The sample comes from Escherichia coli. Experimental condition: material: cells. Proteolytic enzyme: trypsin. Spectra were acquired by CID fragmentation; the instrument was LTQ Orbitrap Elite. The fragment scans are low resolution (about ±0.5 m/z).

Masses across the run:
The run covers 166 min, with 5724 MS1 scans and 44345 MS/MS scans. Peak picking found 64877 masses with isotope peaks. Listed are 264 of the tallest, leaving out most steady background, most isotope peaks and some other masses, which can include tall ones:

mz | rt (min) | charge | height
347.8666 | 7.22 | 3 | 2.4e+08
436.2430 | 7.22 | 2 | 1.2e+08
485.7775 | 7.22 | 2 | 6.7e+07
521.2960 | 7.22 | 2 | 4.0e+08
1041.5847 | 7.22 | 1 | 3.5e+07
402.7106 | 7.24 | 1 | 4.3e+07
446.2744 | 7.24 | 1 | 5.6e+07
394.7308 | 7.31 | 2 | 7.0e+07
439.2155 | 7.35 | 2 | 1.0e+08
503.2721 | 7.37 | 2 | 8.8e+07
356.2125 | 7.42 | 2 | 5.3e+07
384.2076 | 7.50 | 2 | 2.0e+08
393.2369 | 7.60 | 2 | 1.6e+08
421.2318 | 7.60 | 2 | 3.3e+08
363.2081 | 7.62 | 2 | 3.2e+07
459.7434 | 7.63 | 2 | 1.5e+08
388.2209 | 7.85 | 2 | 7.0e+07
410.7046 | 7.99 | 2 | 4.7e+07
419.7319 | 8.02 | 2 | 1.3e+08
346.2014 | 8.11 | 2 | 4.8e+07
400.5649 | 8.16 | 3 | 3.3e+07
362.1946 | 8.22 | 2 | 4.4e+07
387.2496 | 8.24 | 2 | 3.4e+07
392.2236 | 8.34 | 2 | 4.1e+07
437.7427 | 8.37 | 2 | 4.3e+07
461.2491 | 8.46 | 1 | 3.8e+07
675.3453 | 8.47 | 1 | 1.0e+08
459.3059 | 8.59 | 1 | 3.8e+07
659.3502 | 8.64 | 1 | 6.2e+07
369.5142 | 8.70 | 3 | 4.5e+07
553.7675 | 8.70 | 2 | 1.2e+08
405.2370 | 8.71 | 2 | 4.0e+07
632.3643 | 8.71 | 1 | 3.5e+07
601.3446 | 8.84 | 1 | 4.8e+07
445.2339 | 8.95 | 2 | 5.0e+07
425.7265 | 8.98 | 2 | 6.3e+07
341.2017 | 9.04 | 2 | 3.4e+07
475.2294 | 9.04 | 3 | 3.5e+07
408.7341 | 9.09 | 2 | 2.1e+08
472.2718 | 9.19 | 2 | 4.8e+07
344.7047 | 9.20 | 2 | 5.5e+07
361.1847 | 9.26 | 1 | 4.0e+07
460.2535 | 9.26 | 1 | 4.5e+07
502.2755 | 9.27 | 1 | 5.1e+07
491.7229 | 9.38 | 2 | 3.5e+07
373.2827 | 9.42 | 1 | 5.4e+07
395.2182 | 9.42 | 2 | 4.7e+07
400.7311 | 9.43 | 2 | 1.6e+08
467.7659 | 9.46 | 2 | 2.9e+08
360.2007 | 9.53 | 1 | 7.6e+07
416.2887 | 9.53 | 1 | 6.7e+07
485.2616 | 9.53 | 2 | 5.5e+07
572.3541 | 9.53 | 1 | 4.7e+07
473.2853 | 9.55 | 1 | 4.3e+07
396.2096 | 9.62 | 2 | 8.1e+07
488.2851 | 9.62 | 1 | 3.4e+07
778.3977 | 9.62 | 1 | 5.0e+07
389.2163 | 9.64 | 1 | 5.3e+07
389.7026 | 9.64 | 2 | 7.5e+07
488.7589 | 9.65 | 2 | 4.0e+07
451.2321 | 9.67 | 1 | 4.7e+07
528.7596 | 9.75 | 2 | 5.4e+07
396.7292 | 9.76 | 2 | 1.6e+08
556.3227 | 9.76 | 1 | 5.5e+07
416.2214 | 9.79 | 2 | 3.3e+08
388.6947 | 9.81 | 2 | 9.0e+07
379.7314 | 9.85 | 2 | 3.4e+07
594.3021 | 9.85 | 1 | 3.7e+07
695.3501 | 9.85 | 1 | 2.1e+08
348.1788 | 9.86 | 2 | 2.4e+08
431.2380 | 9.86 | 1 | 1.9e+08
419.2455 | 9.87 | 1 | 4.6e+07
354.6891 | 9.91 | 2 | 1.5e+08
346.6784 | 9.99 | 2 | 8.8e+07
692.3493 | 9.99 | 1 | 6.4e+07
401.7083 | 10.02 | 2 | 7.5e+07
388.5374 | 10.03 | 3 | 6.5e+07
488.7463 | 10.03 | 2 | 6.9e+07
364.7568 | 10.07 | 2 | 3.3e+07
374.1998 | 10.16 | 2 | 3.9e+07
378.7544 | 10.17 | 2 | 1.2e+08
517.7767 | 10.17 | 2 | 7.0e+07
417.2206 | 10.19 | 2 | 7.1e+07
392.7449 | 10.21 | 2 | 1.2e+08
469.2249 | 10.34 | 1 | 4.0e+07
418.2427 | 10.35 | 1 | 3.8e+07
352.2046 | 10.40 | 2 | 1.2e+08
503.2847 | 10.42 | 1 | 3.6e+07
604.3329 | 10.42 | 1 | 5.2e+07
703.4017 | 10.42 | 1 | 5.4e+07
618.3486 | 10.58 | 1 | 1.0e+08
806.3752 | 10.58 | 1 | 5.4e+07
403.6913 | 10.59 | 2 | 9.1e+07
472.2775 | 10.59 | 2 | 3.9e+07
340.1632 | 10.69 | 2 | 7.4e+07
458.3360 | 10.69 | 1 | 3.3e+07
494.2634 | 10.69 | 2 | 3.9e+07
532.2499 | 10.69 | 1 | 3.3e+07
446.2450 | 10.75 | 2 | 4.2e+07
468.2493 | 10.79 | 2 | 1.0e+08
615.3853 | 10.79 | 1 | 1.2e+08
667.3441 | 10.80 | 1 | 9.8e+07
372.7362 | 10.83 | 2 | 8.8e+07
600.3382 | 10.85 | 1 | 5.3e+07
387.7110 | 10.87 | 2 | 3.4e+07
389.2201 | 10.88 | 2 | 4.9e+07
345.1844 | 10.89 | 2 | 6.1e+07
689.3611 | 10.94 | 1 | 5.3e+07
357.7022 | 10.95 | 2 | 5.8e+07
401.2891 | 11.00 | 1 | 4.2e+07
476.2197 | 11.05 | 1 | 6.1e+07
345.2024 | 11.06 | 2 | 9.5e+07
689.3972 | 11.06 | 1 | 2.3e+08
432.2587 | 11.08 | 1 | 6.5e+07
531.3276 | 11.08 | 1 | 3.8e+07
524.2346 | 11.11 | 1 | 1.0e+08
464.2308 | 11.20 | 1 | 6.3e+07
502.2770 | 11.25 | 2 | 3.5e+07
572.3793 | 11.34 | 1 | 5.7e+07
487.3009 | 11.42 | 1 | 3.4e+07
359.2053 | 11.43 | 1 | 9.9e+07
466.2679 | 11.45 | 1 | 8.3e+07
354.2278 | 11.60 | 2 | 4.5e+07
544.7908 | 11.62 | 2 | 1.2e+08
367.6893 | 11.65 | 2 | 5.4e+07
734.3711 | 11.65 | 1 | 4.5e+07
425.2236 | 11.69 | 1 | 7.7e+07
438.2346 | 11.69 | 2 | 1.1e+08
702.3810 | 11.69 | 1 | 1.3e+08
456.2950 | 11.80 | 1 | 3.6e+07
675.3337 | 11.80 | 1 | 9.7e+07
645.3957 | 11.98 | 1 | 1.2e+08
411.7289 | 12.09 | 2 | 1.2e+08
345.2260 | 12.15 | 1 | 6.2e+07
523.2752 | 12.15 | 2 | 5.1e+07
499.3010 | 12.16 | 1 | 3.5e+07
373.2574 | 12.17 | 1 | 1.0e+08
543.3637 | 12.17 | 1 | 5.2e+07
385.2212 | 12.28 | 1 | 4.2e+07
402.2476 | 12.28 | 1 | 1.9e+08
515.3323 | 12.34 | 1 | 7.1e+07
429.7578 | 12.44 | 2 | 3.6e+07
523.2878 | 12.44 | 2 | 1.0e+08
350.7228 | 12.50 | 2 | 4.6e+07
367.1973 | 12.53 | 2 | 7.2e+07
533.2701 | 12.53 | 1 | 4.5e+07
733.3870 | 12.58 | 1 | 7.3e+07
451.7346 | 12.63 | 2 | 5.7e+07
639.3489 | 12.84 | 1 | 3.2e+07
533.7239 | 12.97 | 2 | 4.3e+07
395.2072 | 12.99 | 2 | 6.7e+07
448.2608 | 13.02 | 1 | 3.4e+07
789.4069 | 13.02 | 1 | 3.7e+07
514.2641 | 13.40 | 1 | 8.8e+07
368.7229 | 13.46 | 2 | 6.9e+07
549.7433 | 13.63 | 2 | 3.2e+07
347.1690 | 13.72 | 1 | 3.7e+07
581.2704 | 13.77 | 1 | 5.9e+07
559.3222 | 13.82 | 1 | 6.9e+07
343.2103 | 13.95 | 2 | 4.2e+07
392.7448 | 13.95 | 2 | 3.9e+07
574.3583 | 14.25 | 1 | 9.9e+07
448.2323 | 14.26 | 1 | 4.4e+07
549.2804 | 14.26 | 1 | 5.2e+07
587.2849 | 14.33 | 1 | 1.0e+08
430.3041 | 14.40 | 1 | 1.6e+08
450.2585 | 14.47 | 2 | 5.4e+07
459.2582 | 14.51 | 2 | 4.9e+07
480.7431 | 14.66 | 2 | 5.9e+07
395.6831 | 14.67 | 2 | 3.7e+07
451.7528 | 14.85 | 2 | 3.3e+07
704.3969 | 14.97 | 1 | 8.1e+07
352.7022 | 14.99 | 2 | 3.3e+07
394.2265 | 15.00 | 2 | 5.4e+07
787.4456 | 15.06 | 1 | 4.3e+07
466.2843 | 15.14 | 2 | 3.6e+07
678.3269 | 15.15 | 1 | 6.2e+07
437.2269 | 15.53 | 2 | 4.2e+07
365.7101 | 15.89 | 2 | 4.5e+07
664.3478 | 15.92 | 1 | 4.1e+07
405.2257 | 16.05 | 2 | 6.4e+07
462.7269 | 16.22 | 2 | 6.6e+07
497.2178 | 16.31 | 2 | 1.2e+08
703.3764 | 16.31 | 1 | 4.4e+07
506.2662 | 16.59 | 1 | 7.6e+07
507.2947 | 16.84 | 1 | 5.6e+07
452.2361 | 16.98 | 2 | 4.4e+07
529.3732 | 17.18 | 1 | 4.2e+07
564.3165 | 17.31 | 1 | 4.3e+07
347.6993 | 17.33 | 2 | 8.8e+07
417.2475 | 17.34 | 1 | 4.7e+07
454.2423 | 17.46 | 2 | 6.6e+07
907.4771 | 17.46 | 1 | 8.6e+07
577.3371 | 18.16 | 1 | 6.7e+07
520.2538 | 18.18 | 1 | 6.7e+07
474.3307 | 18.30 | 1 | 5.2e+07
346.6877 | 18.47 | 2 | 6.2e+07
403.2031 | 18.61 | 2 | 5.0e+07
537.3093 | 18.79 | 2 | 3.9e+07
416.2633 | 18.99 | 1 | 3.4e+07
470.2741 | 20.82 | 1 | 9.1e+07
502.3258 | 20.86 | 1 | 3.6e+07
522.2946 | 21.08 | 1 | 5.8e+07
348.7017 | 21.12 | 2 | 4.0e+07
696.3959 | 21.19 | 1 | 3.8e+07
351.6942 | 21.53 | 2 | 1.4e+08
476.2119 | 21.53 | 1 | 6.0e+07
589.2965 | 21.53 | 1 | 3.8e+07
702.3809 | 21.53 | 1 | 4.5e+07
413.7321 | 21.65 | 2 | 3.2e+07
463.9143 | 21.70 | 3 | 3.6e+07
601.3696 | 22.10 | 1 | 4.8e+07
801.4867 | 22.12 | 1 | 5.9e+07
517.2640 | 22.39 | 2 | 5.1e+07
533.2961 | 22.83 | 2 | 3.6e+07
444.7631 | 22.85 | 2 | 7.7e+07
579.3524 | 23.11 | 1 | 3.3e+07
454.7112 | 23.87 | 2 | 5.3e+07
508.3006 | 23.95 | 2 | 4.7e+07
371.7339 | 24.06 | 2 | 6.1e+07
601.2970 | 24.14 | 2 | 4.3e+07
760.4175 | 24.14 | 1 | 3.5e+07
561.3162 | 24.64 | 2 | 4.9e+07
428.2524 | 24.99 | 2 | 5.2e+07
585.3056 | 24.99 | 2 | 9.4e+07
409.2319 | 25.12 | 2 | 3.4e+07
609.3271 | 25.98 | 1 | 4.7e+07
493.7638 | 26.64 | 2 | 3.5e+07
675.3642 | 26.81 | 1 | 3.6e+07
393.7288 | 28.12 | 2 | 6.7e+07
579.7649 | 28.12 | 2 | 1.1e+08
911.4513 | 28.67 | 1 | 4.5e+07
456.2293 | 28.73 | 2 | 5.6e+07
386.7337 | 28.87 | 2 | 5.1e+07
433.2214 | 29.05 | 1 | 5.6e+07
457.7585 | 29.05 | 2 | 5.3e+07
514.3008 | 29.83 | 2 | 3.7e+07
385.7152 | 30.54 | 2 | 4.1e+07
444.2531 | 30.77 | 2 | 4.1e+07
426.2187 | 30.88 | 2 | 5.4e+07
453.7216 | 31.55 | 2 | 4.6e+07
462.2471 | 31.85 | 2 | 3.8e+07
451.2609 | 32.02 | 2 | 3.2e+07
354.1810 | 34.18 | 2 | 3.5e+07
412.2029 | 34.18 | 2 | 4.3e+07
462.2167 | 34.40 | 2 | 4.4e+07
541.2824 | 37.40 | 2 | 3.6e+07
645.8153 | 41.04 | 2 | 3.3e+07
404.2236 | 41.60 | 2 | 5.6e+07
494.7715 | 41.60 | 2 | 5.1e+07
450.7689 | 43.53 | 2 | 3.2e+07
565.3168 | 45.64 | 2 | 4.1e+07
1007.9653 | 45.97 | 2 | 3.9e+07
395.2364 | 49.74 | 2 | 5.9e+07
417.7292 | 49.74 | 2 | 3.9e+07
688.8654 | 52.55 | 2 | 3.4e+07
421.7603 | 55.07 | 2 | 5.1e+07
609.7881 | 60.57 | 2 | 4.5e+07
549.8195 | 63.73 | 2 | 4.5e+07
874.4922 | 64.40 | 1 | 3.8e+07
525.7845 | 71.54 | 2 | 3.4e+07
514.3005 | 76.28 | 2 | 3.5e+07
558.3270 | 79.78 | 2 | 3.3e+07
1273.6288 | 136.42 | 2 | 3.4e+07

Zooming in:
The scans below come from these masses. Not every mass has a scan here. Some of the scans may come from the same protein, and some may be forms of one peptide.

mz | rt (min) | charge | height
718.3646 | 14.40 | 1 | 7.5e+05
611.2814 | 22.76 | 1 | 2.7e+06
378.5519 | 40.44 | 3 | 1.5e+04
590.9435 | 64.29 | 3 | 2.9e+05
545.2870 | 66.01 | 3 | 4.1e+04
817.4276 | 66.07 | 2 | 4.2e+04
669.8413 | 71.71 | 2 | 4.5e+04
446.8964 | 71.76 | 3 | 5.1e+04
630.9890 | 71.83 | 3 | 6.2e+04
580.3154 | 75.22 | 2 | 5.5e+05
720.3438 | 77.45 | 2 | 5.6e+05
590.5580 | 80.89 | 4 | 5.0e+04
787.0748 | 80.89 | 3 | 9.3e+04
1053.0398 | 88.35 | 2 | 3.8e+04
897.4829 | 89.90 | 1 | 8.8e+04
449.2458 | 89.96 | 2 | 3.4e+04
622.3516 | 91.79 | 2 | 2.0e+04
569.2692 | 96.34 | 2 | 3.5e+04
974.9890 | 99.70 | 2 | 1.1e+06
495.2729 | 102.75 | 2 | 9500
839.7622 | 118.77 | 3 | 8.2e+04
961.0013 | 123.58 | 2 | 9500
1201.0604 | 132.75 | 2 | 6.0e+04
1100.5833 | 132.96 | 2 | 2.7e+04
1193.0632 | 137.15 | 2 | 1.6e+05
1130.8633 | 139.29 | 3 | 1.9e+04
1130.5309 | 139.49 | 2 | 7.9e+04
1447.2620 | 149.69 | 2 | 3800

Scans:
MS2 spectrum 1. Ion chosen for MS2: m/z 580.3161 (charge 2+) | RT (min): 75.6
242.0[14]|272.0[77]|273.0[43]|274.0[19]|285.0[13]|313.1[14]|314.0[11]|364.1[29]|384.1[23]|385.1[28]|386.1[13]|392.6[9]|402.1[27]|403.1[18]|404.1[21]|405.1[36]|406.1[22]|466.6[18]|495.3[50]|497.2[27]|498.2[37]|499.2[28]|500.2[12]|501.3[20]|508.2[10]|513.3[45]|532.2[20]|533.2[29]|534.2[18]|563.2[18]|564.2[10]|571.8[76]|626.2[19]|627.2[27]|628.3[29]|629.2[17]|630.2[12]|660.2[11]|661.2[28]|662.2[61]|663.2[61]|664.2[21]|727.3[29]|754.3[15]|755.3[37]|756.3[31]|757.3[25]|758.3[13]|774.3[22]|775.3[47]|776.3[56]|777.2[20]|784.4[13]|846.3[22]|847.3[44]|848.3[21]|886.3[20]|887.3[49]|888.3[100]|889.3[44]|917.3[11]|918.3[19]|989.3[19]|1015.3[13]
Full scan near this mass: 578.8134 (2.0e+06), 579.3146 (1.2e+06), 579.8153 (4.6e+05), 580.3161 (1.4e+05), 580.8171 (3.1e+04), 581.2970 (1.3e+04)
Fragment ions: y3 +LPR = 385.1 | y4 +Q = 513.3 | y5 +L = 626.2 | b6 = 775.3 | b3-NH3 = 402.1 | y2 or b2 = 272.0 | y7 or b7 = 888.3
Ranking:
  DRFDLQLPR | 98%

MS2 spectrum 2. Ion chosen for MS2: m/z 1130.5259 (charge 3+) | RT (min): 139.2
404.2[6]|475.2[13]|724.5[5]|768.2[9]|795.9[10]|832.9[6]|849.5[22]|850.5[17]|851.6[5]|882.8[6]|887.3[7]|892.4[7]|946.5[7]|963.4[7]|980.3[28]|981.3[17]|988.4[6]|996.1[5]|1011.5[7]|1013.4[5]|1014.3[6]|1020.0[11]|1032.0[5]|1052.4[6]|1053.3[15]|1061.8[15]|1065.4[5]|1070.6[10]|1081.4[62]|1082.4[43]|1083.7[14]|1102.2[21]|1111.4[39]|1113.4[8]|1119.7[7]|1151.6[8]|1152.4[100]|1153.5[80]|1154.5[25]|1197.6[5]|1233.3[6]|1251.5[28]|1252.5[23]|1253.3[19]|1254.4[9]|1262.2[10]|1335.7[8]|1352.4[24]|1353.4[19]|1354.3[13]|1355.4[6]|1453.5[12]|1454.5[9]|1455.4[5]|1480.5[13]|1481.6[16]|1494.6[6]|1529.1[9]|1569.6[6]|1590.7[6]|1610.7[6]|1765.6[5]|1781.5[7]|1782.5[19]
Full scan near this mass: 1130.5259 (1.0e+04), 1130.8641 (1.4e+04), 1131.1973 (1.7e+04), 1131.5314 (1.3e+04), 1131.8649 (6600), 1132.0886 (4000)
Fragment ions: y4 = 404.2 | y5 +A = 475.2 | y8 +N(deam)QM = 849.5 | y9 +M = 980.3 | y10 +T = 1081.4 | y11 +A = 1152.4 | y12 +V = 1251.5 | y13 +T = 1352.4 | y14 +Q = 1480.5 | y30^3+ = 1111.4 | b13 = 1453.5 | b16 +DNV = 1781.5 | b20^2+ = 1119.7 | b28^2+ = 1529.1 | y9-NH3 = 963.4 | y15-H2O = 1590.7 | y15-H2O^2+ = 795.9 | b15-H2O^2+ = 832.9 | b17-H2O^2+ = 946.5 | b23-H2O^2+ = 1262.2 | y9 13C = 981.3 | y10 13C = 1082.4 | y11 13C = 1153.5 | y12 13C = 1252.5 | y13 13C = 1353.4 | b13 13C = 1454.5
Ranking:
  GTDELNEHTQQTVDNVQQTVATMN(deam)QMAASVK | 60%
  GTDELNEHTQQTVDNVQQTVATMNQ(deam)MAASVK | 35%

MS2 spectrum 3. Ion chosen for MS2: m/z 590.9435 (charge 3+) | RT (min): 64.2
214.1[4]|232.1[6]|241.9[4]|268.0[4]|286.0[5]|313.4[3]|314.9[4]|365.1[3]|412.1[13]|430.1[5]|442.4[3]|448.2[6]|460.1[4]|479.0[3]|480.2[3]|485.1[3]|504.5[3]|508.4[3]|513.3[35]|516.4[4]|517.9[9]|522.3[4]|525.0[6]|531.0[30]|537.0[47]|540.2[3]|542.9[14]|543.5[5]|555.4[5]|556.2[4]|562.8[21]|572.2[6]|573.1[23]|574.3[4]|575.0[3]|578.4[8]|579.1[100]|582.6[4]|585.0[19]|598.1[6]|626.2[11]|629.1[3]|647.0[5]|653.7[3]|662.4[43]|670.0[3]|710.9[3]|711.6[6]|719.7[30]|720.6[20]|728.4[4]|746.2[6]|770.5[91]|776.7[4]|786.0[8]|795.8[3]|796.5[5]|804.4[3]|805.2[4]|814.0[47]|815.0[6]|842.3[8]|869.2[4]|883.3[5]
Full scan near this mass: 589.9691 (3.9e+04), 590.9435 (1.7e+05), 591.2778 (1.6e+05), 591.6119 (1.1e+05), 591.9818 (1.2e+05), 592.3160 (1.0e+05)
Fragment ions: y3 +SMK = 365.1 | y4 +N = 479.0 | y5 +F = 626.2 | y7 +DQ = 869.2 | y8^2+ +R = 513.3 | y9^2+ +V = 562.8 | y11^2+ +QA = 662.4 | y12^2+ +D = 719.7 | y13^2+ +T = 770.5 | y14^2+ +S = 814.0 | y14^3+ = 542.9 | y15^2+ +G = 842.3 | b3 +SGS = 232.1 | b5 +TD = 448.2 | b8 +QAV = 746.2 | b11^2+ +RDQ = 573.1 | precursor-H2O^3+ = 585.0
Ranking:
  SGSTDQAVRDQFNSMK | 99%

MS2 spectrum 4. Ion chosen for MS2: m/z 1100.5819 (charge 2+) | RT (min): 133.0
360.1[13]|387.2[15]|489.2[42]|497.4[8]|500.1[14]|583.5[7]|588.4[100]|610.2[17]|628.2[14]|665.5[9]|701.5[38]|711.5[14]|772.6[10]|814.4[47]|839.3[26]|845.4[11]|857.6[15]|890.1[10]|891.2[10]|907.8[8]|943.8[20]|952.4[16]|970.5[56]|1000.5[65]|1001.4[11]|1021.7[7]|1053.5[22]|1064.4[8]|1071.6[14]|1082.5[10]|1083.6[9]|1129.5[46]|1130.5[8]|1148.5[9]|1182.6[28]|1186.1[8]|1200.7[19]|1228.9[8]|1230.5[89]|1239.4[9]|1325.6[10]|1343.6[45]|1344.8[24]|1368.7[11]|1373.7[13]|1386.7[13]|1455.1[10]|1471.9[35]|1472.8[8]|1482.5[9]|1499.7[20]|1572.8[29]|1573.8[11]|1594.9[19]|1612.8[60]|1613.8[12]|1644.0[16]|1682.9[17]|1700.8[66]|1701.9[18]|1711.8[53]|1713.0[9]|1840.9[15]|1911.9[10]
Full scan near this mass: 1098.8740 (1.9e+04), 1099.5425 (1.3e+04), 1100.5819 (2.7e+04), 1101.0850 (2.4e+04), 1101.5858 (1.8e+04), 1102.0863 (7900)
Fragment ions: y4 = 360.1 | y5 +E = 489.2 | y6 +V = 588.4 | y7 +I = 701.5 | y8 +L = 814.4 | y10 +GE = 1000.5 | y11 +E = 1129.5 | y12 +T = 1230.5 | y13 +L = 1343.6 | y14 +Q = 1471.9 | y15 +T = 1572.8 | y17 +GA = 1700.8 | y18^2+ +I = 907.8 | y20^2+ +EV = 1021.7 | b4 = 387.2 | b5 +I = 500.1 | b7 +GA = 628.2 | b9 +TQ = 857.6 | b10 +L = 970.5 | b11 +T = 1071.6 | b12 +E = 1200.7 | b14 +GE = 1386.7 | b15 +L = 1499.7 | b16 +I = 1612.8 | b17 +V = 1711.8 | b18 +E = 1840.9 | b19 +A = 1911.9 | y13-H2O = 1325.6 | y17-H2O = 1682.9 | b7-H2O = 610.2 | b8-H2O = 711.5 | b9-H2O = 839.3 | b10-H2O = 952.4 | b11-H2O = 1053.5 | b12-H2O = 1182.6 | b14-H2O = 1368.7 | y10 13C = 1001.4 | y11 13C = 1130.5 | y13 13C = 1344.8 | y14 13C = 1472.8 | y15 13C = 1573.8 | b16 13C = 1613.8 | y17 13C = 1701.9 | b17 13C = 1713.0
Ranking:
  TGEVIGATQLTEGELIVEAGGR | 99%

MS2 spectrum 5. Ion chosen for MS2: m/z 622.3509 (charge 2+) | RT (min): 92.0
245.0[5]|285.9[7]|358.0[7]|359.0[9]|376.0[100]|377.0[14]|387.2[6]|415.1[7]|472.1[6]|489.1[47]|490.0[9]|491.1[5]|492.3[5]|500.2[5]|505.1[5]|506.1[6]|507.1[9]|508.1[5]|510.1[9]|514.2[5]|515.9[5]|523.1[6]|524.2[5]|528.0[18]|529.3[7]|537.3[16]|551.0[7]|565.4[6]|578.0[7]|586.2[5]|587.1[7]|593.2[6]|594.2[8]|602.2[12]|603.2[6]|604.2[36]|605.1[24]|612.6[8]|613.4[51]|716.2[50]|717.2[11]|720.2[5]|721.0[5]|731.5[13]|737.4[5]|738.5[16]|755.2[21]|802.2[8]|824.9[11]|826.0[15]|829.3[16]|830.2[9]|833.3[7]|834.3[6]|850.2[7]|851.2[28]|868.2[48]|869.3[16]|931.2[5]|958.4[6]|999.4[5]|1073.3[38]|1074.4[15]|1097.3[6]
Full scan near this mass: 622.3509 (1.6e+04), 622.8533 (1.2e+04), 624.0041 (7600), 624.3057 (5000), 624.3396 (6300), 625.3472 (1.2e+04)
Fragment ions: y3 +TQK = 376.0 | y4 +I = 489.1 | y5 +L = 602.2 | y6 +N = 716.2 | y7 +L = 829.3 | y8 +E = 958.4 | y9 +D = 1073.3 | y9^2+ = 537.3 | b3 +AVD = 285.9 | b5 +EL = 528.0 | b7 +NL = 755.2 | b8 +I = 868.2 | b10 +TQ = 1097.3 | y3-H2O = 358.0 | y4-NH3 = 472.1 | b5-H2O = 510.1 | b8-H2O = 850.2 | b8-NH3 = 851.2 | y3-NH3 or y6^2+ = 359.0 | precursor-H2O^2+ = 613.4 | y3 13C = 377.0 | y4 13C = 490.0 | y5 13C = 603.2 | y6 13C = 717.2 | y7 13C = 830.2 | b8 13C = 869.3 | y9 13C = 1074.4
Ranking:
  AVDELNLITQK | 99%

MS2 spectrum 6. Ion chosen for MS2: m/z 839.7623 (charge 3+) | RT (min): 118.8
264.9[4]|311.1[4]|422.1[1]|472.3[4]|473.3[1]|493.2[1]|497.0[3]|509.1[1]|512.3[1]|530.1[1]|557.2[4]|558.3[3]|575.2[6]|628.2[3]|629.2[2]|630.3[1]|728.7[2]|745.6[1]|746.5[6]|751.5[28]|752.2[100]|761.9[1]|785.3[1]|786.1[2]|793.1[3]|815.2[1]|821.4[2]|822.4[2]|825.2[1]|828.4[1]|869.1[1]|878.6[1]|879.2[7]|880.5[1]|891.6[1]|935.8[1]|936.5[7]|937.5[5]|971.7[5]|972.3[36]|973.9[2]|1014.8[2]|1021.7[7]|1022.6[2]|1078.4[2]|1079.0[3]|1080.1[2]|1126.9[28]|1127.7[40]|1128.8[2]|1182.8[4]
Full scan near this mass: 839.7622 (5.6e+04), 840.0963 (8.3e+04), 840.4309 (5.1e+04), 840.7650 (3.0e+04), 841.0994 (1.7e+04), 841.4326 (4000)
Fragment ions: y4 = 472.3 | y14^2+ = 793.1 | y16^2+ +AT = 879.2 | y17^2+ +D = 936.5 | y18^2+ +A = 972.3 | y19^2+ +V = 1021.7 | y20^2+ +N = 1078.4 | y21^2+ +P = 1126.9 | b2 +YT = 264.9 | b5 +PNV = 575.2 | b14^2+ = 752.2 | b5-H2O = 557.2 | b6-H2O = 628.2 | y4 13C = 473.3
Ranking:
  YTPNVADATEAQIQQATKDSIPR | 90%

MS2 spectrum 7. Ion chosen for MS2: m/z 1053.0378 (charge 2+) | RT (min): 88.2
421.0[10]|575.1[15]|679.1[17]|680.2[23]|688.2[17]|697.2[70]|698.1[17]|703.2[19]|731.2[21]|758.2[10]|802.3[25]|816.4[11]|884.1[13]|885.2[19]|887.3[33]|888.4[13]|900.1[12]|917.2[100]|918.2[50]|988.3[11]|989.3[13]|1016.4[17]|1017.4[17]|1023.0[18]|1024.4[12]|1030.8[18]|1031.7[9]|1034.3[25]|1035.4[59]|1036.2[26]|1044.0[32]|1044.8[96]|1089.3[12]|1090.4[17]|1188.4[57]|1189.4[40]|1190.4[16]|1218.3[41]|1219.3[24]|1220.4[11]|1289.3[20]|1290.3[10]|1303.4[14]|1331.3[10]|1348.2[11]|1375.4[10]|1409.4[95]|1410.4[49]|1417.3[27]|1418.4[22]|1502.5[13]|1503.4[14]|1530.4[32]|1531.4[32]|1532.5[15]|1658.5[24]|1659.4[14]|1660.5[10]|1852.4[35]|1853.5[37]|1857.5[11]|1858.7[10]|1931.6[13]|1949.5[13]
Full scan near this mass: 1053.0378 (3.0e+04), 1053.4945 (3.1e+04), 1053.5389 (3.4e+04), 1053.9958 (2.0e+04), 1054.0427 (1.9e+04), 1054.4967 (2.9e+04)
Fragment ions: y5 = 575.1 | y6 +I = 688.2 | y8 +AQ = 887.3 | y9 +E = 1016.4 | y11 +AT = 1188.4 | y12 +D = 1303.4 | b3 +RYT = 421.0 | b6 +PNV = 731.2 | b7 +A = 802.3 | b8 +D = 917.2 | b9 +A = 988.3 | b10 +T = 1089.3 | b11 +E = 1218.3 | b12 +A = 1289.3 | b13 +Q = 1417.3 | b14 +I = 1530.4 | b15 +Q = 1658.5 | b17 +QA = 1857.5 | b8-NH3 = 900.1 | a6 = 703.2 | precursor-H2O^2+ = 1044.0 | precursor-NH3^2+ = 1044.8 | y8 13C = 888.4 | b8 13C = 918.2 | y11 13C = 1189.4 | b11 13C = 1219.3 | b12 13C = 1290.3 | b13 13C = 1418.4 | b14 13C = 1531.4 | b15 13C = 1659.4 | b17 13C = 1858.7
Ranking:
  RYTPNVADATEAQIQQATK | 99%

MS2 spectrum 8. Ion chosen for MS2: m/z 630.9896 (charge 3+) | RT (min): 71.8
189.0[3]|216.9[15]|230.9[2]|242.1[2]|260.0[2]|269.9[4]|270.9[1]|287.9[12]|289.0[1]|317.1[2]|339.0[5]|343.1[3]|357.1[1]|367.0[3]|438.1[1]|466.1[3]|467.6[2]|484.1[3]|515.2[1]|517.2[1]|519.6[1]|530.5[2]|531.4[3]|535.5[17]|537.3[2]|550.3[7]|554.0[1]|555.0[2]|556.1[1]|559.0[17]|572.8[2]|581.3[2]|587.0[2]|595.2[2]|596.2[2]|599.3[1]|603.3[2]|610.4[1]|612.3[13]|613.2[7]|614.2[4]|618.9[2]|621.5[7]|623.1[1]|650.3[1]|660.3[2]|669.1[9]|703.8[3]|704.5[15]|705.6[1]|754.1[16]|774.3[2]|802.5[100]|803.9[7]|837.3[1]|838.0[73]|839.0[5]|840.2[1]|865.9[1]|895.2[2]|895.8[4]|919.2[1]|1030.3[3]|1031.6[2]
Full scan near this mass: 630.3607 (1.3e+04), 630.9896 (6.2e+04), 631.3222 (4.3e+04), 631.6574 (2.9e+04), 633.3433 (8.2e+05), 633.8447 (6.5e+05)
Fragment ions: y10^2+ = 530.5 | y11^2+ +Y = 612.3 | y12^2+ +L = 669.1 | y13^2+ +A = 704.5 | y14^2+ +V = 754.1 | y15^2+ +P = 802.5 | y15^3+ = 535.5 | y16^2+ +A = 838.0 | b2 +TD = 216.9 | b3 +A = 287.9 | b5 +PV = 484.1 | b6 +A = 555.0 | b3-H2O = 269.9 | b4-H2O = 367.0 | b5-H2O = 466.1 | b6-H2O = 537.3 | b11-H2O^2+ = 550.3 | a2 = 189.0 | y16^3+ or b11^2+ = 559.0
Ranking:
  TDAPVALYGNDKDVDAVK | 99%

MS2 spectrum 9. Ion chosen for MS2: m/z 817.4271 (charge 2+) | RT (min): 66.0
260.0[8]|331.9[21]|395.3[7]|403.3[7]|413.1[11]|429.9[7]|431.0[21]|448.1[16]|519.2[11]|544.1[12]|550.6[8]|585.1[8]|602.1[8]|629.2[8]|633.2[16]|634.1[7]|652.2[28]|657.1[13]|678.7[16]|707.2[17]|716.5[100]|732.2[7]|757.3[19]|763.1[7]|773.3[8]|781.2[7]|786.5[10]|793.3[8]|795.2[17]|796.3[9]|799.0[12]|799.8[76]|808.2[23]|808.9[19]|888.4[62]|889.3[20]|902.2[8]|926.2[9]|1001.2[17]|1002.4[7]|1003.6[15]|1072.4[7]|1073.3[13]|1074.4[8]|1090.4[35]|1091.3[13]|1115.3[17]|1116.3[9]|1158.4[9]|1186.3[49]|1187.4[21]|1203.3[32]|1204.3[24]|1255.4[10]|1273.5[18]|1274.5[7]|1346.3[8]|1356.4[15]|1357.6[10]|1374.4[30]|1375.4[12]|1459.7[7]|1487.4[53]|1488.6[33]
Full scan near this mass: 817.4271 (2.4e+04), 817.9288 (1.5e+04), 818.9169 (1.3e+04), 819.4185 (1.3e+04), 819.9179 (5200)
Fragment ions: y2 +LK = 260.0 | y4 +ST = 448.1 | y5 +A = 519.2 | y6 +N = 633.2 | y7 +V = 732.2 | y8 +R = 888.4 | y9 +D = 1003.6 | y10 +S = 1090.4 | y11 +L = 1203.3 | y11^2+ = 602.1 | y13^2+ +EV = 716.5 | b3 +SDE = 331.9 | b4 +V = 431.0 | b5 +L = 544.1 | b8 +SDR = 902.2 | b9 +V = 1001.2 | b10 +N = 1115.3 | b11 +A = 1186.3 | b12 +S = 1273.5 | b13 +T = 1374.4 | b14 +L = 1487.4 | y4-H2O = 429.9 | y10-H2O = 1072.4 | y10-NH3 = 1073.3 | b4-H2O = 413.1 | b12-H2O = 1255.4 | b13-H2O = 1356.4 | a13 = 1346.3 | a14 = 1459.7 | precursor-H2O^2+ = 808.2 | y6 13C = 634.1 | y8 13C = 889.3 | y10-NH3 13C = 1074.4 | y10 13C = 1091.3 | b10 13C = 1116.3 | b11 13C = 1187.4 | y11 13C = 1204.3 | b12 13C = 1274.5 | b13 13C = 1375.4 | b14 13C = 1488.6
Ranking:
  SDEVLSDRVNASTLK | 99%

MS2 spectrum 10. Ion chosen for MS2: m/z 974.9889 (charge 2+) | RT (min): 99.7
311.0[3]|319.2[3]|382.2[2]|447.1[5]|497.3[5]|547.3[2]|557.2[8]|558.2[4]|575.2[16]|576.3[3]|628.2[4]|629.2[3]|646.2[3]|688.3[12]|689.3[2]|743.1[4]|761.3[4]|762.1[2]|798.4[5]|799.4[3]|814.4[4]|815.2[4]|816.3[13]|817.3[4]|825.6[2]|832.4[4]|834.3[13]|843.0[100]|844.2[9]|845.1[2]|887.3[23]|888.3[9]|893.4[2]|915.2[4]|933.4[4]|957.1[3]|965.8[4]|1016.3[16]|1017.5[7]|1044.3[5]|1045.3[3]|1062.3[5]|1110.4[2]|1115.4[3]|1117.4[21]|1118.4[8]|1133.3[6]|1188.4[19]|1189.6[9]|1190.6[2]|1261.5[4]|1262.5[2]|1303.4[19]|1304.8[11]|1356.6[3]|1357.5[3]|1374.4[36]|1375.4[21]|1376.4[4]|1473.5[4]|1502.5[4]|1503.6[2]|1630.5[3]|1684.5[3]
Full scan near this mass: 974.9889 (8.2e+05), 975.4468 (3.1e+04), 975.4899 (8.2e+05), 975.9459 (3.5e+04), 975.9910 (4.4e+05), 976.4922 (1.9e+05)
Against scan 7, this peptide measures about 156.10 Da lighter. The peaks in common include that scan's y6, y8, y9, y11 and y12. Moved by the same mass: scan 7's b7 to 646.2 (b6 here), b8 to 761.3 (b7 here), b10 to 933.4 (b9 here), b11 to 1062.3 (b10 here), b12 to 1133.3 (b11 here).
Fragment ions: y4 = 447.1 | y6 +IQ = 688.3 | y7 +Q = 816.3 | y8 +A = 887.3 | y9 +E = 1016.3 | y10 +T = 1117.4 | y11 +A = 1188.4 | y12 +D = 1303.4 | y14 +VA = 1473.5 | y16^2+ +PN = 843.0 | y17^2+ +T = 893.4 | b6 = 646.2 | b7 +D = 761.3 | b9 +AT = 933.4 | b10 +E = 1062.3 | b11 +A = 1133.3 | b12 +Q = 1261.5 | b14 +IQ = 1502.5 | y7-H2O = 798.4 | b6-H2O = 628.2 | b7-H2O = 743.1 | b8-NH3 = 815.2 | b9-H2O = 915.2 | b10-H2O = 1044.3 | b11-H2O = 1115.4 | y5 or b5 = 575.2 | y16-H2O^2+ or y16-NH3^2+ = 834.3 | y13 or b13 = 1374.4 | precursor-H2O^2+ = 965.8 | y6 13C = 689.3 | b7 13C = 762.1 | y7-H2O 13C = 799.4 | y7 13C = 817.3 | y8 13C = 888.3 | y10 13C = 1118.4 | b12 13C = 1262.5 | b14 13C = 1503.6
Ranking:
  YTPNVADATEAQIQQATK | 99%

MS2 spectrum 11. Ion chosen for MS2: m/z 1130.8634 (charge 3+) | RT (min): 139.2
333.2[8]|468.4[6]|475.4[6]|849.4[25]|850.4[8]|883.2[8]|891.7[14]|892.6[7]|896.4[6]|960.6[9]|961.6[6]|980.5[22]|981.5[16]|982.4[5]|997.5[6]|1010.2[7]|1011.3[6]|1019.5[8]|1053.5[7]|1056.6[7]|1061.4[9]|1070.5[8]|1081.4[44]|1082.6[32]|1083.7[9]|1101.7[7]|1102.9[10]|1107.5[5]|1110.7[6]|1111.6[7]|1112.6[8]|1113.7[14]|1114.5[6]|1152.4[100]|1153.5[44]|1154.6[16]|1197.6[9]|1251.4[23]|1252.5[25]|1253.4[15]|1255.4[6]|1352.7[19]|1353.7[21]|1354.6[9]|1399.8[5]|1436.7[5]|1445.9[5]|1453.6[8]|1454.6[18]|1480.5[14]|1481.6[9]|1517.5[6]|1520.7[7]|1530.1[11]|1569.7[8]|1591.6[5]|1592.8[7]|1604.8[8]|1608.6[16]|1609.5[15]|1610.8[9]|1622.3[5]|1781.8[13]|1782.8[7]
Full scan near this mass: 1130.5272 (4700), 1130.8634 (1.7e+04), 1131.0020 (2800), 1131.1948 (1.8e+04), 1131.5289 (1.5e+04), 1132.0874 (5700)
Fragment ions: y3 +SVK = 333.2 | y5 +AA = 475.4 | y8 +N(deam)QM = 849.4 | y9 +M = 980.5 | y10 +T = 1081.4 | y11 +A = 1152.4 | y12 +V = 1251.4 | y13 +T = 1352.7 | y14 +Q = 1480.5 | y15 +Q = 1608.6 | b8 = 896.4 | b9 +T = 997.5 | b13 = 1453.6 | b16 +DNV = 1781.8 | b16^2+ = 891.7 | b18^2+ +QQ = 1019.5 | b30^2+ = 1622.3 | y15-NH3 = 1591.6 | b20-H2O^2+ = 1110.7 | b19-NH3^2+ or b19-H2O^2+ = 1061.4 | y8 13C = 850.4 | y9 13C = 981.5 | y11 13C = 1153.5 | y14 13C = 1481.6 | y15 13C = 1609.5 | b16 13C = 1782.8
Ranking:
  GTDELNEHTQQTVDNVQQTVATMN(deam)QMAASVK picked at isotope +1 | 55%
  GTDELNEHTQQTVDNVQQTVATMNQ(deam)MAASVK picked at isotope +1 | 15%
  anything else | 30%

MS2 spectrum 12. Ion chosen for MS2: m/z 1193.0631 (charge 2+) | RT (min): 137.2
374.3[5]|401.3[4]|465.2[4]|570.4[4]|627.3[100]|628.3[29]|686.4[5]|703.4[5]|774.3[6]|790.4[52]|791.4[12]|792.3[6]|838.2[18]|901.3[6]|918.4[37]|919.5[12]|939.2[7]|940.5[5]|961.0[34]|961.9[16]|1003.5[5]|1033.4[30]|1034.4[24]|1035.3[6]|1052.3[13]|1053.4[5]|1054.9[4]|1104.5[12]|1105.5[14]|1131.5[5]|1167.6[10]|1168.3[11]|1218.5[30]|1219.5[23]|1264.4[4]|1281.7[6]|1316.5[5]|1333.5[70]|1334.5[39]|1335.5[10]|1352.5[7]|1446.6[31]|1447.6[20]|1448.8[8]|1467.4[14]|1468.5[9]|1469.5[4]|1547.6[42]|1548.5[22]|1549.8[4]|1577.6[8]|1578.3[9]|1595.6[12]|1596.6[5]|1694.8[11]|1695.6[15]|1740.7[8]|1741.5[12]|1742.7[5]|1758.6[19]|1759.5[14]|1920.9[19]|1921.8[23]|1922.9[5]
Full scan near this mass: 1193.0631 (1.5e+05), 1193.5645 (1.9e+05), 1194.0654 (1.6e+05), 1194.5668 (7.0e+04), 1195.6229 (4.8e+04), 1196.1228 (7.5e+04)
Fragment ions: y3 +ILR = 401.3 | y5 +PE = 627.3 | y6 +Y = 790.4 | y7 +Q = 918.4 | y8 +D = 1033.4 | y9 +A = 1104.5 | y10 +N = 1218.5 | y11 +D = 1333.5 | y12 +I = 1446.6 | y13 +T = 1547.6 | y13^2+ = 774.3 | y14 +F = 1694.8 | y16 +PE = 1920.9 | y16^2+ = 961.0 | b4 = 465.2 | b7 +PEF = 838.2 | b8 +T = 939.2 | b9 +I = 1052.3 | b10 +D = 1167.6 | b12 +NA = 1352.5 | b13 +D = 1467.4 | b14 +Q = 1595.6 | b15 +Y = 1758.6 | y7-NH3 = 901.3 | y11-NH3 = 1316.5 | b11-NH3 = 1264.4 | b14-H2O = 1577.6 | b15-H2O = 1740.7 | y5 13C = 628.3 | y6 13C = 791.4 | y7 13C = 919.5 | b9 13C = 1053.4 | y10 13C = 1219.5 | y11 13C = 1334.5 | y12 13C = 1447.6 | b13 13C = 1468.5 | y13 13C = 1548.5 | b14 13C = 1596.6 | b15 13C = 1759.5 | y16 13C = 1921.8
Ranking:
  FMGEPEFTIDNADQYPEILR | 99%

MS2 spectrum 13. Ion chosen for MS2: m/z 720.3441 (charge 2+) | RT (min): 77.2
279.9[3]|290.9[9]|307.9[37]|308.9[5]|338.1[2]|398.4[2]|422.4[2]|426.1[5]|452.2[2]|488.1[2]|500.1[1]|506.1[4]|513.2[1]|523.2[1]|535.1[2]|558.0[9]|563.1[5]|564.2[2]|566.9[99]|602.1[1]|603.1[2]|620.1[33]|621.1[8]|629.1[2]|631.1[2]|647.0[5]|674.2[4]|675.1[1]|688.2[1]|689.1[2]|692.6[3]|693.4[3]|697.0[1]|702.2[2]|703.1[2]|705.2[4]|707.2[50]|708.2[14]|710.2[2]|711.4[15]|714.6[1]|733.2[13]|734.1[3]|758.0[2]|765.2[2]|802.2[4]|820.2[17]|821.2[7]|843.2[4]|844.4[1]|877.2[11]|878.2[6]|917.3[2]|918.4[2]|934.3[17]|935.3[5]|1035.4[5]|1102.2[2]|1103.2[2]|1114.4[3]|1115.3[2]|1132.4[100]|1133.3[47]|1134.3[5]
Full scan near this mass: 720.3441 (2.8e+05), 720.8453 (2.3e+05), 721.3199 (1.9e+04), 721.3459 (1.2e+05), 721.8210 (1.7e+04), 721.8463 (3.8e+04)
Fragment ions: y2 +YR = 338.1 | y6 = 707.2 | y8 +GI = 877.2 | y9 +G = 934.3 | y10 +T = 1035.4 | y11 +P = 1132.4 | y11^2+ = 566.9 | b2 +FC(cam) = 307.9 | b5 +PTG = 563.1 | b7 +GI = 733.2 | y11-H2O = 1114.4 | b2-NH3 = 290.9 | b4-H2O = 488.1 | b8-H2O = 802.2 | a2 = 279.9 | a7 = 705.2 | y5 or b6 = 620.1 | y7 or b8 = 820.2 | precursor-H2O^2+ = 711.4 | b5 13C = 564.2 | y6 13C = 708.2 | b7 13C = 734.1 | y8 13C = 878.2 | y9 13C = 935.3 | y11-H2O 13C = 1115.3 | y11 13C = 1133.3
Ranking:
  FC(cam)PTGGISPANYR | 99%

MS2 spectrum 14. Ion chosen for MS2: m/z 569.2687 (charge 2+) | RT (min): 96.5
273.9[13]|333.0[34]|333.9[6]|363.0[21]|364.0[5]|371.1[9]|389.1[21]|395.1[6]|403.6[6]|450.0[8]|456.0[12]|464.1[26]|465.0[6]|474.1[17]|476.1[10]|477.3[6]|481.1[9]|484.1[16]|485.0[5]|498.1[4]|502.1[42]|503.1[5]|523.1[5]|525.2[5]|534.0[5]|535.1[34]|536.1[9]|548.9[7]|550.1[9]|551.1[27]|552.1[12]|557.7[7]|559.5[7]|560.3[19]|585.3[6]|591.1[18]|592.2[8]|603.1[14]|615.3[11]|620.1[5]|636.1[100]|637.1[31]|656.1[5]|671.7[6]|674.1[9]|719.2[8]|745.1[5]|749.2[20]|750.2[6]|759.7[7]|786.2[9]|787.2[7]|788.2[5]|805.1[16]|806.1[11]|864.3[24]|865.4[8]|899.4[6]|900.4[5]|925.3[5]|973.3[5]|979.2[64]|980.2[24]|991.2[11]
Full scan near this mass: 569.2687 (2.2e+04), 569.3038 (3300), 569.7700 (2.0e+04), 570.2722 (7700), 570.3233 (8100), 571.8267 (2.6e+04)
Fragment ions: y2 +WK = 333.0 | y3 +M = 464.1 | y4 +A = 535.1 | y5 +T = 636.1 | y6 +I = 749.2 | y7 +D = 864.3 | y8 +D = 979.2 | b3 +SAD = 273.9 | b5 +DI = 502.1 | b6 +T = 603.1 | b7 +A = 674.1 | b8 +M = 805.1 | b9 +W = 991.2 | b5-H2O = 484.1 | b7-H2O = 656.1 | b9-H2O = 973.3 | a5 = 474.1 | precursor-H2O^2+ = 560.3 | y3 13C = 465.0 | b5-H2O 13C = 485.0 | b5 13C = 503.1 | y4 13C = 536.1 | y5 13C = 637.1 | y6 13C = 750.2 | b8 13C = 806.1 | y7 13C = 865.4 | y8 13C = 980.2
Ranking:
  SADDITAMWK | 99%

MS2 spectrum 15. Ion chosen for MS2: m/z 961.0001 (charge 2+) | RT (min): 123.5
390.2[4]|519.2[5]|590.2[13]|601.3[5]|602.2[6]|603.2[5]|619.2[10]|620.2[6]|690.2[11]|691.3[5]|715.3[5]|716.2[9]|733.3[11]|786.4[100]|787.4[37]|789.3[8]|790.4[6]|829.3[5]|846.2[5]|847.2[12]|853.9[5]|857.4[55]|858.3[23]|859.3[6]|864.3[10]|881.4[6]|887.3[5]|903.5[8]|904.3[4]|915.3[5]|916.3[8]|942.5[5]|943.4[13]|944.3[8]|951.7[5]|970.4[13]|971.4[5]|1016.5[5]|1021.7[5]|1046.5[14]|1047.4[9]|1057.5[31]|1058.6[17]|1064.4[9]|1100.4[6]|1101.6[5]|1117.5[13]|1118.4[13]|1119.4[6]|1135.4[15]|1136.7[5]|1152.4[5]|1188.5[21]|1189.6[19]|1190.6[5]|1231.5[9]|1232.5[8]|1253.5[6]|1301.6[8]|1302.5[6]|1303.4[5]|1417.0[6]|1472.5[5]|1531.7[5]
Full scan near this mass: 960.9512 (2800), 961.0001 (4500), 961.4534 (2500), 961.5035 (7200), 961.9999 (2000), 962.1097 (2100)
Fragment ions: y4 = 519.2 | y5 +A = 590.2 | y7 +PV = 786.4 | y8 +A = 857.4 | y9 +L = 970.4 | y10 +S = 1057.5 | y11 +M = 1188.5 | y12 +L = 1301.6 | y14 +GN = 1472.5 | y16^2+ +YA = 853.9 | b6 = 620.2 | b7 +L = 733.3 | b8 +M = 864.3 | b10 +SL = 1064.4 | b11 +A = 1135.4 | b6-H2O = 602.2 | b7-H2O = 715.3 | b7-NH3 = 716.2 | b8-H2O = 846.2 | b8-NH3 = 847.2 | b10-H2O = 1046.5 | b11-H2O = 1117.5 | b11-NH3 = 1118.4 | y7 13C = 787.4 | y8 13C = 858.3 | y9 13C = 971.4 | y10 13C = 1058.6 | b11-NH3 13C = 1119.4 | y11 13C = 1189.6 | y12 13C = 1302.5
Ranking:
  LTYAGNLMSLAPVAQSER | 99%

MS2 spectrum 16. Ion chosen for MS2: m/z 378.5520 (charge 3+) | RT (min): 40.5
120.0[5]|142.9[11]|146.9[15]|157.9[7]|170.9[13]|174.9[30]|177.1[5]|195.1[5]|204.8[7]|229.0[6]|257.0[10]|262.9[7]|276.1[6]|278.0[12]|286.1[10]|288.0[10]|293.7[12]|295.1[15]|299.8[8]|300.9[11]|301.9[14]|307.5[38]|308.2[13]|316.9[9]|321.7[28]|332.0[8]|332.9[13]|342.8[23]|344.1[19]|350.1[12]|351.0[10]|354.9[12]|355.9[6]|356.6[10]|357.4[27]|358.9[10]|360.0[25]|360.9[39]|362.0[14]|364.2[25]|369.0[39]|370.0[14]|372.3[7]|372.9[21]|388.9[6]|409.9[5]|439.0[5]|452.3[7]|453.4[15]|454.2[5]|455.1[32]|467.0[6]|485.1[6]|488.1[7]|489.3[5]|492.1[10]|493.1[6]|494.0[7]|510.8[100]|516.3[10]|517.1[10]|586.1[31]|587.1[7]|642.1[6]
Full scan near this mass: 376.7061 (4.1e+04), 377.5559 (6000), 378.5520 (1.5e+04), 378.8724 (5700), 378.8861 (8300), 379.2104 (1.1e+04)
Fragment ions: y2 +EK = 276.1 | y8^2+ = 510.8 | b5^2+ = 299.8
Ranking:
  INRLTM(ox)LEK | 90%

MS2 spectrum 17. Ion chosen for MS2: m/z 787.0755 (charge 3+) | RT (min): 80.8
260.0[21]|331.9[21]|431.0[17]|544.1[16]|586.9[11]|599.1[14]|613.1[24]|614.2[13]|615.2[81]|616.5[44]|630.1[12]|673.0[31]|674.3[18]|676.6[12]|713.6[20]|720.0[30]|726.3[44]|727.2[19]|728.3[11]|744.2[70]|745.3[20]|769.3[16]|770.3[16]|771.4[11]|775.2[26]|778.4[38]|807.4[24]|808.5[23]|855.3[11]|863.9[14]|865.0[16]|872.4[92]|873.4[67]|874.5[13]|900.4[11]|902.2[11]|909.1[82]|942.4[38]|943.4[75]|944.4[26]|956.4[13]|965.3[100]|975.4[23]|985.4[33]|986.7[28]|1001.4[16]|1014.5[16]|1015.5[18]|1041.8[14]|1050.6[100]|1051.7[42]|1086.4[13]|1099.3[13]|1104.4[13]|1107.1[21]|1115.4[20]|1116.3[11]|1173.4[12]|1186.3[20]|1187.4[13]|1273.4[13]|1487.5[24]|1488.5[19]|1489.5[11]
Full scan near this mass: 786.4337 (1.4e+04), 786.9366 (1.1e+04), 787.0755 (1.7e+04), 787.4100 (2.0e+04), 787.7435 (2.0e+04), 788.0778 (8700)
Against scan 9, this peptide measures about 725.37 Da heavier. Shared peaks include that scan's b5, b8, b9, b10, b11, b12, b14 and y2. Shifted by that mass: scan 9's y4 to 1173.4 (y10 here).
Fragment ions: y2 +IK = 260.0 | y5 +PEE = 615.2 | y6 +E = 744.2 | y7 +K = 872.4 | y8 +L = 985.4 | y9 +T = 1086.4 | y10 +S = 1173.4 | y14^2+ = 807.4 | y15^2+ +D = 865.0 | y17^2+ +LS = 965.3 | y18^2+ +V = 1014.5 | y18^3+ = 676.6 | b3 +SDE = 331.9 | b4 +V = 431.0 | b5 +L = 544.1 | b8 +SDR = 902.2 | b9 +V = 1001.4 | b10 +N = 1115.4 | b11 +A = 1186.3 | b12 +S = 1273.4 | b14 +TL = 1487.5 | b19^2+ = 1050.6 | b20^2+ +I = 1107.1 | y6-H2O = 726.3 | y7-NH3 = 855.3 | b6-H2O = 613.1 | b16-H2O^2+ = 863.9 | y6 13C = 745.3 | b10 13C = 1116.3 | b11 13C = 1187.4 | b14 13C = 1488.5
Ranking:
  SDEVLSDRVNASTLKEPEEIK | 99%

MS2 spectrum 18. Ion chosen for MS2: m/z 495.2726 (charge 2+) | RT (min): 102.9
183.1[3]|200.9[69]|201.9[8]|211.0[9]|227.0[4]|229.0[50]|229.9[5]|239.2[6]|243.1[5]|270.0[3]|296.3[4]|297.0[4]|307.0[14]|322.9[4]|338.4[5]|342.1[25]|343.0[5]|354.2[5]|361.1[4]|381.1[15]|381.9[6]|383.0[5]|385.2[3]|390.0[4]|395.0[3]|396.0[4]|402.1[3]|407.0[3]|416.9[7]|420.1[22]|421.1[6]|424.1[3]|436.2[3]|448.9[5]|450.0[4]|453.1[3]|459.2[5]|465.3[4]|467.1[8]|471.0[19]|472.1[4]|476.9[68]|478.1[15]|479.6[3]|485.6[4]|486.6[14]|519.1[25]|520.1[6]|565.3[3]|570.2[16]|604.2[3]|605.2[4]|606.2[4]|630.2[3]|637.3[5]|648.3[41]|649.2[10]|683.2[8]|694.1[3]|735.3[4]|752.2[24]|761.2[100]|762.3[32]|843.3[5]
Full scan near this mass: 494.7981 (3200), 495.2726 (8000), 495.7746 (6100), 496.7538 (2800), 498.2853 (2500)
Fragment ions: y2 +C(cam)K = 307.0 | y3 +I = 420.1 | y4 +V = 519.1 | y5 +E = 648.3 | y6 +L = 761.2 | y6^2+ = 381.1 | b2 +DI = 229.0 | b3 +L = 342.1 | b4 +E = 471.0 | b5 +V = 570.2 | b6 +I = 683.2 | b7 +C(cam) = 843.3 | y3-H2O = 402.1 | y5-H2O = 630.2 | b2-H2O = 211.0 | b4-H2O = 453.1 | a2 = 200.9 | y3 13C = 421.1 | b4 13C = 472.1 | y4 13C = 520.1 | y5 13C = 649.2 | y6 13C = 762.3
Ranking:
  DILEVIC(cam)K | 99%

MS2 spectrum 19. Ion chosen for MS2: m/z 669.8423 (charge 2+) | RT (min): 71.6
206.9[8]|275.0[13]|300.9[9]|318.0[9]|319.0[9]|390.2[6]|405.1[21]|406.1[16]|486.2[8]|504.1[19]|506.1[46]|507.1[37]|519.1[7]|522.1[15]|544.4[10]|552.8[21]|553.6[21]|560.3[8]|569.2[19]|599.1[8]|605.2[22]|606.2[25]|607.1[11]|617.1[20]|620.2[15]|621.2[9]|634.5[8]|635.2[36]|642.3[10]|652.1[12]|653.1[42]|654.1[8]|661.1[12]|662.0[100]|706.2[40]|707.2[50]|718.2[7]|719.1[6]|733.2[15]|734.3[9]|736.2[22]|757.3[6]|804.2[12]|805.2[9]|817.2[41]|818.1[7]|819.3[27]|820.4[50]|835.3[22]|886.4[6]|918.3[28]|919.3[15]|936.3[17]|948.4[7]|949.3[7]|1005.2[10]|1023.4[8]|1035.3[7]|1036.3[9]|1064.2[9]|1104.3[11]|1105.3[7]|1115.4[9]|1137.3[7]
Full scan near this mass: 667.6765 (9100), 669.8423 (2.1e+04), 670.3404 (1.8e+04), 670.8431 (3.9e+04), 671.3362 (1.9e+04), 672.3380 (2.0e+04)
Fragment ions: y2 +KK = 275.0 | y3 +D = 390.2 | y4 +E = 519.1 | y5 +T = 620.2 | y6 +L = 733.2 | y7 +A = 804.2 | y8 +N = 918.3 | y9 +W = 1104.3 | y9^2+ = 552.8 | y10^2+ +Y = 634.5 | b5 = 606.2 | b7 +LT = 820.4 | b8 +E = 949.3 | b9 +D = 1064.2 | a2 = 206.9 | precursor-H2O^2+ = 661.1 | b5 13C = 607.1 | y6 13C = 734.3 | y8 13C = 919.3 | y9 13C = 1105.3
Ranking:
  AYWNALTEDKK | 99%

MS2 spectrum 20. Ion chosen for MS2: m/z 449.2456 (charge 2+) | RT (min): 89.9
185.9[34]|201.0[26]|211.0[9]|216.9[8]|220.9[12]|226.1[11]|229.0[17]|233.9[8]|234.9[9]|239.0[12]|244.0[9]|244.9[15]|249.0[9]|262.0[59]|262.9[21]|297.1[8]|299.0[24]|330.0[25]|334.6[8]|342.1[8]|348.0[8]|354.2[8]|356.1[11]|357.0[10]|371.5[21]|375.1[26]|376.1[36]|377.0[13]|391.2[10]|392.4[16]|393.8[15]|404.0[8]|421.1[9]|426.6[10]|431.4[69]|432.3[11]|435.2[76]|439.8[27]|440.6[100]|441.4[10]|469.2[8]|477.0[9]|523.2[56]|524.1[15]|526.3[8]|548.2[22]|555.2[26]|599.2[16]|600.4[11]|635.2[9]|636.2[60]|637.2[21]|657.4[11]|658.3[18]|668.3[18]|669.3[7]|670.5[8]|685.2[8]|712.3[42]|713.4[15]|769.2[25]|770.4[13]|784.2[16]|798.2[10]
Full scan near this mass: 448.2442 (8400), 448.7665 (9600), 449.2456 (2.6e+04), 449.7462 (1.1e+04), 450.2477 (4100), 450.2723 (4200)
Fragment ions: y2 +SR = 262.0 | y3 +L = 375.1 | y6 +DFF = 784.2 | b2 +LD = 229.0 | b3 +F = 376.1 | b4 +F = 523.2 | b5 +L = 636.2 | y2-H2O = 244.0 | b2-H2O = 211.0 | a2 = 201.0 | a3 = 348.0 | precursor-H2O^2+ = 440.6 | b3 13C = 377.0 | b4 13C = 524.1 | b5 13C = 637.2
Ranking:
  LDFFLSR | 90%

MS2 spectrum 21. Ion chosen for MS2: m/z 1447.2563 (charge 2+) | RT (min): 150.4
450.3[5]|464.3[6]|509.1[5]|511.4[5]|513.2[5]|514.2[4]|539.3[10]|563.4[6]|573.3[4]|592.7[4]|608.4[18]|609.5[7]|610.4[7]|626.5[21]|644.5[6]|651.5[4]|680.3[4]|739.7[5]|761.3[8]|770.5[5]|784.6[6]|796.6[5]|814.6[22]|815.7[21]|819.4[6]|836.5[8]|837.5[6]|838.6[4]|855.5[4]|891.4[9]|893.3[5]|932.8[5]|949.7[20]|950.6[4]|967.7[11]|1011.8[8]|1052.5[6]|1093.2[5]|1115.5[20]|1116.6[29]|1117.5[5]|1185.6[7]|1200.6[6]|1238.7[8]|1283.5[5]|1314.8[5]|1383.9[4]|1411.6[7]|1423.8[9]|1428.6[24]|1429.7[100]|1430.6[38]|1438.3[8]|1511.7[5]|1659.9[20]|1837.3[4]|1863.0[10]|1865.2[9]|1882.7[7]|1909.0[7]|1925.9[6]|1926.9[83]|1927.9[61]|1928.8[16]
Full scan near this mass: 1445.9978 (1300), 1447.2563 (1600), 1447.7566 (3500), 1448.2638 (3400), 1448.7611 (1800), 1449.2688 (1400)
Fragment ions: y15 = 1659.9 | y18 +PGI = 1926.9 | b7 = 644.5 | b10 +PLI = 967.7 | y18-H2O = 1909.0 | y21-H2O^2+ = 1116.6 | b6-H2O = 513.2 | b7-H2O = 626.5 | b9-H2O = 836.5 | b10-H2O = 949.7 | precursor-H2O^2+ = 1438.3 | b10-H2O 13C = 950.6 | y18 13C = 1927.9
Ranking:
  AATEGTIPLIPGISTVSELM(ox)LGMDYGLK | 55%
  anything else | 45%

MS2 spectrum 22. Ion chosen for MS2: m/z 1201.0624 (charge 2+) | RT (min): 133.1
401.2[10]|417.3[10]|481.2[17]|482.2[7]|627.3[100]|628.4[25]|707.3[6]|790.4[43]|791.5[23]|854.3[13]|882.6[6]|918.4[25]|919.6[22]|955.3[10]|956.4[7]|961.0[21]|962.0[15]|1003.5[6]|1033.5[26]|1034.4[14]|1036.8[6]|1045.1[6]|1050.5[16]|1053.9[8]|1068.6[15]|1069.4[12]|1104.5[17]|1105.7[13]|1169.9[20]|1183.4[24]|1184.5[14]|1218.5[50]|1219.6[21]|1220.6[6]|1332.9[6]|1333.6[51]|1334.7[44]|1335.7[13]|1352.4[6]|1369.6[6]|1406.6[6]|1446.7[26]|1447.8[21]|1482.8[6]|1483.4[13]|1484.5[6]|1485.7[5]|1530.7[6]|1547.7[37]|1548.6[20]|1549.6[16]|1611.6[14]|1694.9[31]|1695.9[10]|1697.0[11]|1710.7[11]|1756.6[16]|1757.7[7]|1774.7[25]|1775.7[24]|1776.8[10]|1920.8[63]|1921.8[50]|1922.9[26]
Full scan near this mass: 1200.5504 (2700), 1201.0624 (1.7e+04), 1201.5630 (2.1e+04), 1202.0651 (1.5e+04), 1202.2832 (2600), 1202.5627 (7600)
Compared with scan 12, this peptide measures about 16.00 Da heavier. Shared peaks include that scan's y9, y10, y11, y12, y13, y14, y16 and y16^2+. Shifted by that mass: scan 12's b4 to 481.2, b7 to 854.3, b8 to 955.3, b9 to 1068.6, b10 to 1183.4.
Fragment ions: y3 +ILR = 401.2 | y5 +PE = 627.3 | y6 +Y = 790.4 | y7 +Q = 918.4 | y8 +D = 1033.5 | y9 +A = 1104.5 | y10 +N = 1218.5 | y11 +D = 1333.6 | y12 +I = 1446.7 | y13 +T = 1547.7 | y14 +F = 1694.9 | y16 +PE = 1920.8 | y16^2+ = 961.0 | y18^2+ +GE = 1053.9 | b4 = 481.2 | b6 +PE = 707.3 | b7 +F = 854.3 | b8 +T = 955.3 | b9 +I = 1068.6 | b10 +D = 1183.4 | b13 +NAD = 1483.4 | b14 +Q = 1611.6 | b15 +Y = 1774.7 | y13-NH3 = 1530.7 | y18-H2O^2+ = 1045.1 | b9-H2O = 1050.5 | b4 13C = 482.2 | y5 13C = 628.4 | y6 13C = 791.5 | b8 13C = 956.4 | y8 13C = 1034.4 | y9 13C = 1105.7 | b10 13C = 1184.5 | y10 13C = 1219.6 | y11 13C = 1334.7 | y12 13C = 1447.8 | b13 13C = 1484.5 | y13 13C = 1548.6 | y14 13C = 1695.9 | b15 13C = 1775.7 | y16 13C = 1921.8
Ranking:
  FM(ox)GEPEFTIDNADQYPEILR | 99%

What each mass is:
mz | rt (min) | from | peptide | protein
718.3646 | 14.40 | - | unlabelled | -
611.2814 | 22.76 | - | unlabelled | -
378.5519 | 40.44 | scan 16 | INRLTM(ox)LEK | glyS
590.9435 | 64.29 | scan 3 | SGSTDQAVRDQFNSMK | cydA
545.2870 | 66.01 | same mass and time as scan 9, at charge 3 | SDEVLSDRVNASTLK | glyS
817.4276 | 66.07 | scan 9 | SDEVLSDRVNASTLK | glyS
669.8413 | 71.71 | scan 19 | AYWNALTEDKK | rffG
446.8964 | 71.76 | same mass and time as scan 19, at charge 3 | AYWNALTEDKK | rffG
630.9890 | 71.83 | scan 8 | TDAPVALYGNDKDVDAVK | ynjE
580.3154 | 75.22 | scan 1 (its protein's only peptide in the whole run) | DRFDLQLPR | nlpC (rests on one peptide)
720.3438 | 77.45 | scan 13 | FC(cam)PTGGISPANYR | eda
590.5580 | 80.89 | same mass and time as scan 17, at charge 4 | SDEVLSDRVNASTLKEPEEIK | glyS
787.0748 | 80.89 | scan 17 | SDEVLSDRVNASTLKEPEEIK | glyS
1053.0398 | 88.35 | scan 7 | RYTPNVADATEAQIQQATK | cydA
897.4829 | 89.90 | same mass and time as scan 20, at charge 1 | LDFFLSR | minE
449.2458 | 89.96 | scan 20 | LDFFLSR | minE
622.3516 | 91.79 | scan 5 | AVDELNLITQK | aer
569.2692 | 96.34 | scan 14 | SADDITAMWK | ynjE
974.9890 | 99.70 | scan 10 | YTPNVADATEAQIQQATK | cydA
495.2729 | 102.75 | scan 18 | DILEVIC(cam)K | minE
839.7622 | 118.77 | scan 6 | YTPNVADATEAQIQQATKDSIPR | cydA
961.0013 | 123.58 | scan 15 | LTYAGNLMSLAPVAQSER | rffG
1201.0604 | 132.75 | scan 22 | FM(ox)GEPEFTIDNADQYPEILR | glyS
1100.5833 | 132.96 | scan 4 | TGEVIGATQLTEGELIVEAGGR | ydhQ
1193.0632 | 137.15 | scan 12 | FMGEPEFTIDNADQYPEILR | glyS
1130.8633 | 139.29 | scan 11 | GTDELNEHTQQTVDNVQQTVATMN(deam)QMAASVK picked at isotope +1 (uncertain) | aer, if the peptide is right
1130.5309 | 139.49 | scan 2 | GTDELNEHTQQTVDNVQQTVATMN(deam)QMAASVK (site uncertain) | aer
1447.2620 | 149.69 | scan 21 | AATEGTIPLIPGISTVSELM(ox)LGMDYGLK (uncertain) | eda, if the peptide is right

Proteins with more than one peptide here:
- Scans 2 and 5: 2 peptides of Aerotaxis receptor (aer, P50466). These scans cover residues 277-307 and 466-476 of its 506 residues. Scan 11 may belong here too.
- Scans 3, 6, 7 and 10: 4 peptides of Cytochrome bd-I ubiquinol oxidase subunit 1 (cydA, P0ABJ9). These scans cover residues 333-348 and 359-382 of its 522 residues.
- Scans 8 and 14: 2 peptides of Thiosulfate sulfurtransferase YnjE (ynjE, P78067). These scans cover residues 95-112 and 362-371 of its 435 residues.
- Scans 9, 12, 16, 17 and 22: 4 peptides of Glycine--tRNA ligase beta subunit (glyS, P00961). These scans cover residues 191-210, 593-613 and 666-674 of its 689 residues.
- Scans 15 and 19: 2 peptides of dTDP-glucose 4,6-dehydratase 2 (rffG, P27830). These scans cover residues 35-52 and 114-124 of its 355 residues.
- Scans 18 and 20: 2 peptides of Cell division topological specificity factor (minE, P0A736). These scans cover residues 4-10 and 45-52 of its 88 residues.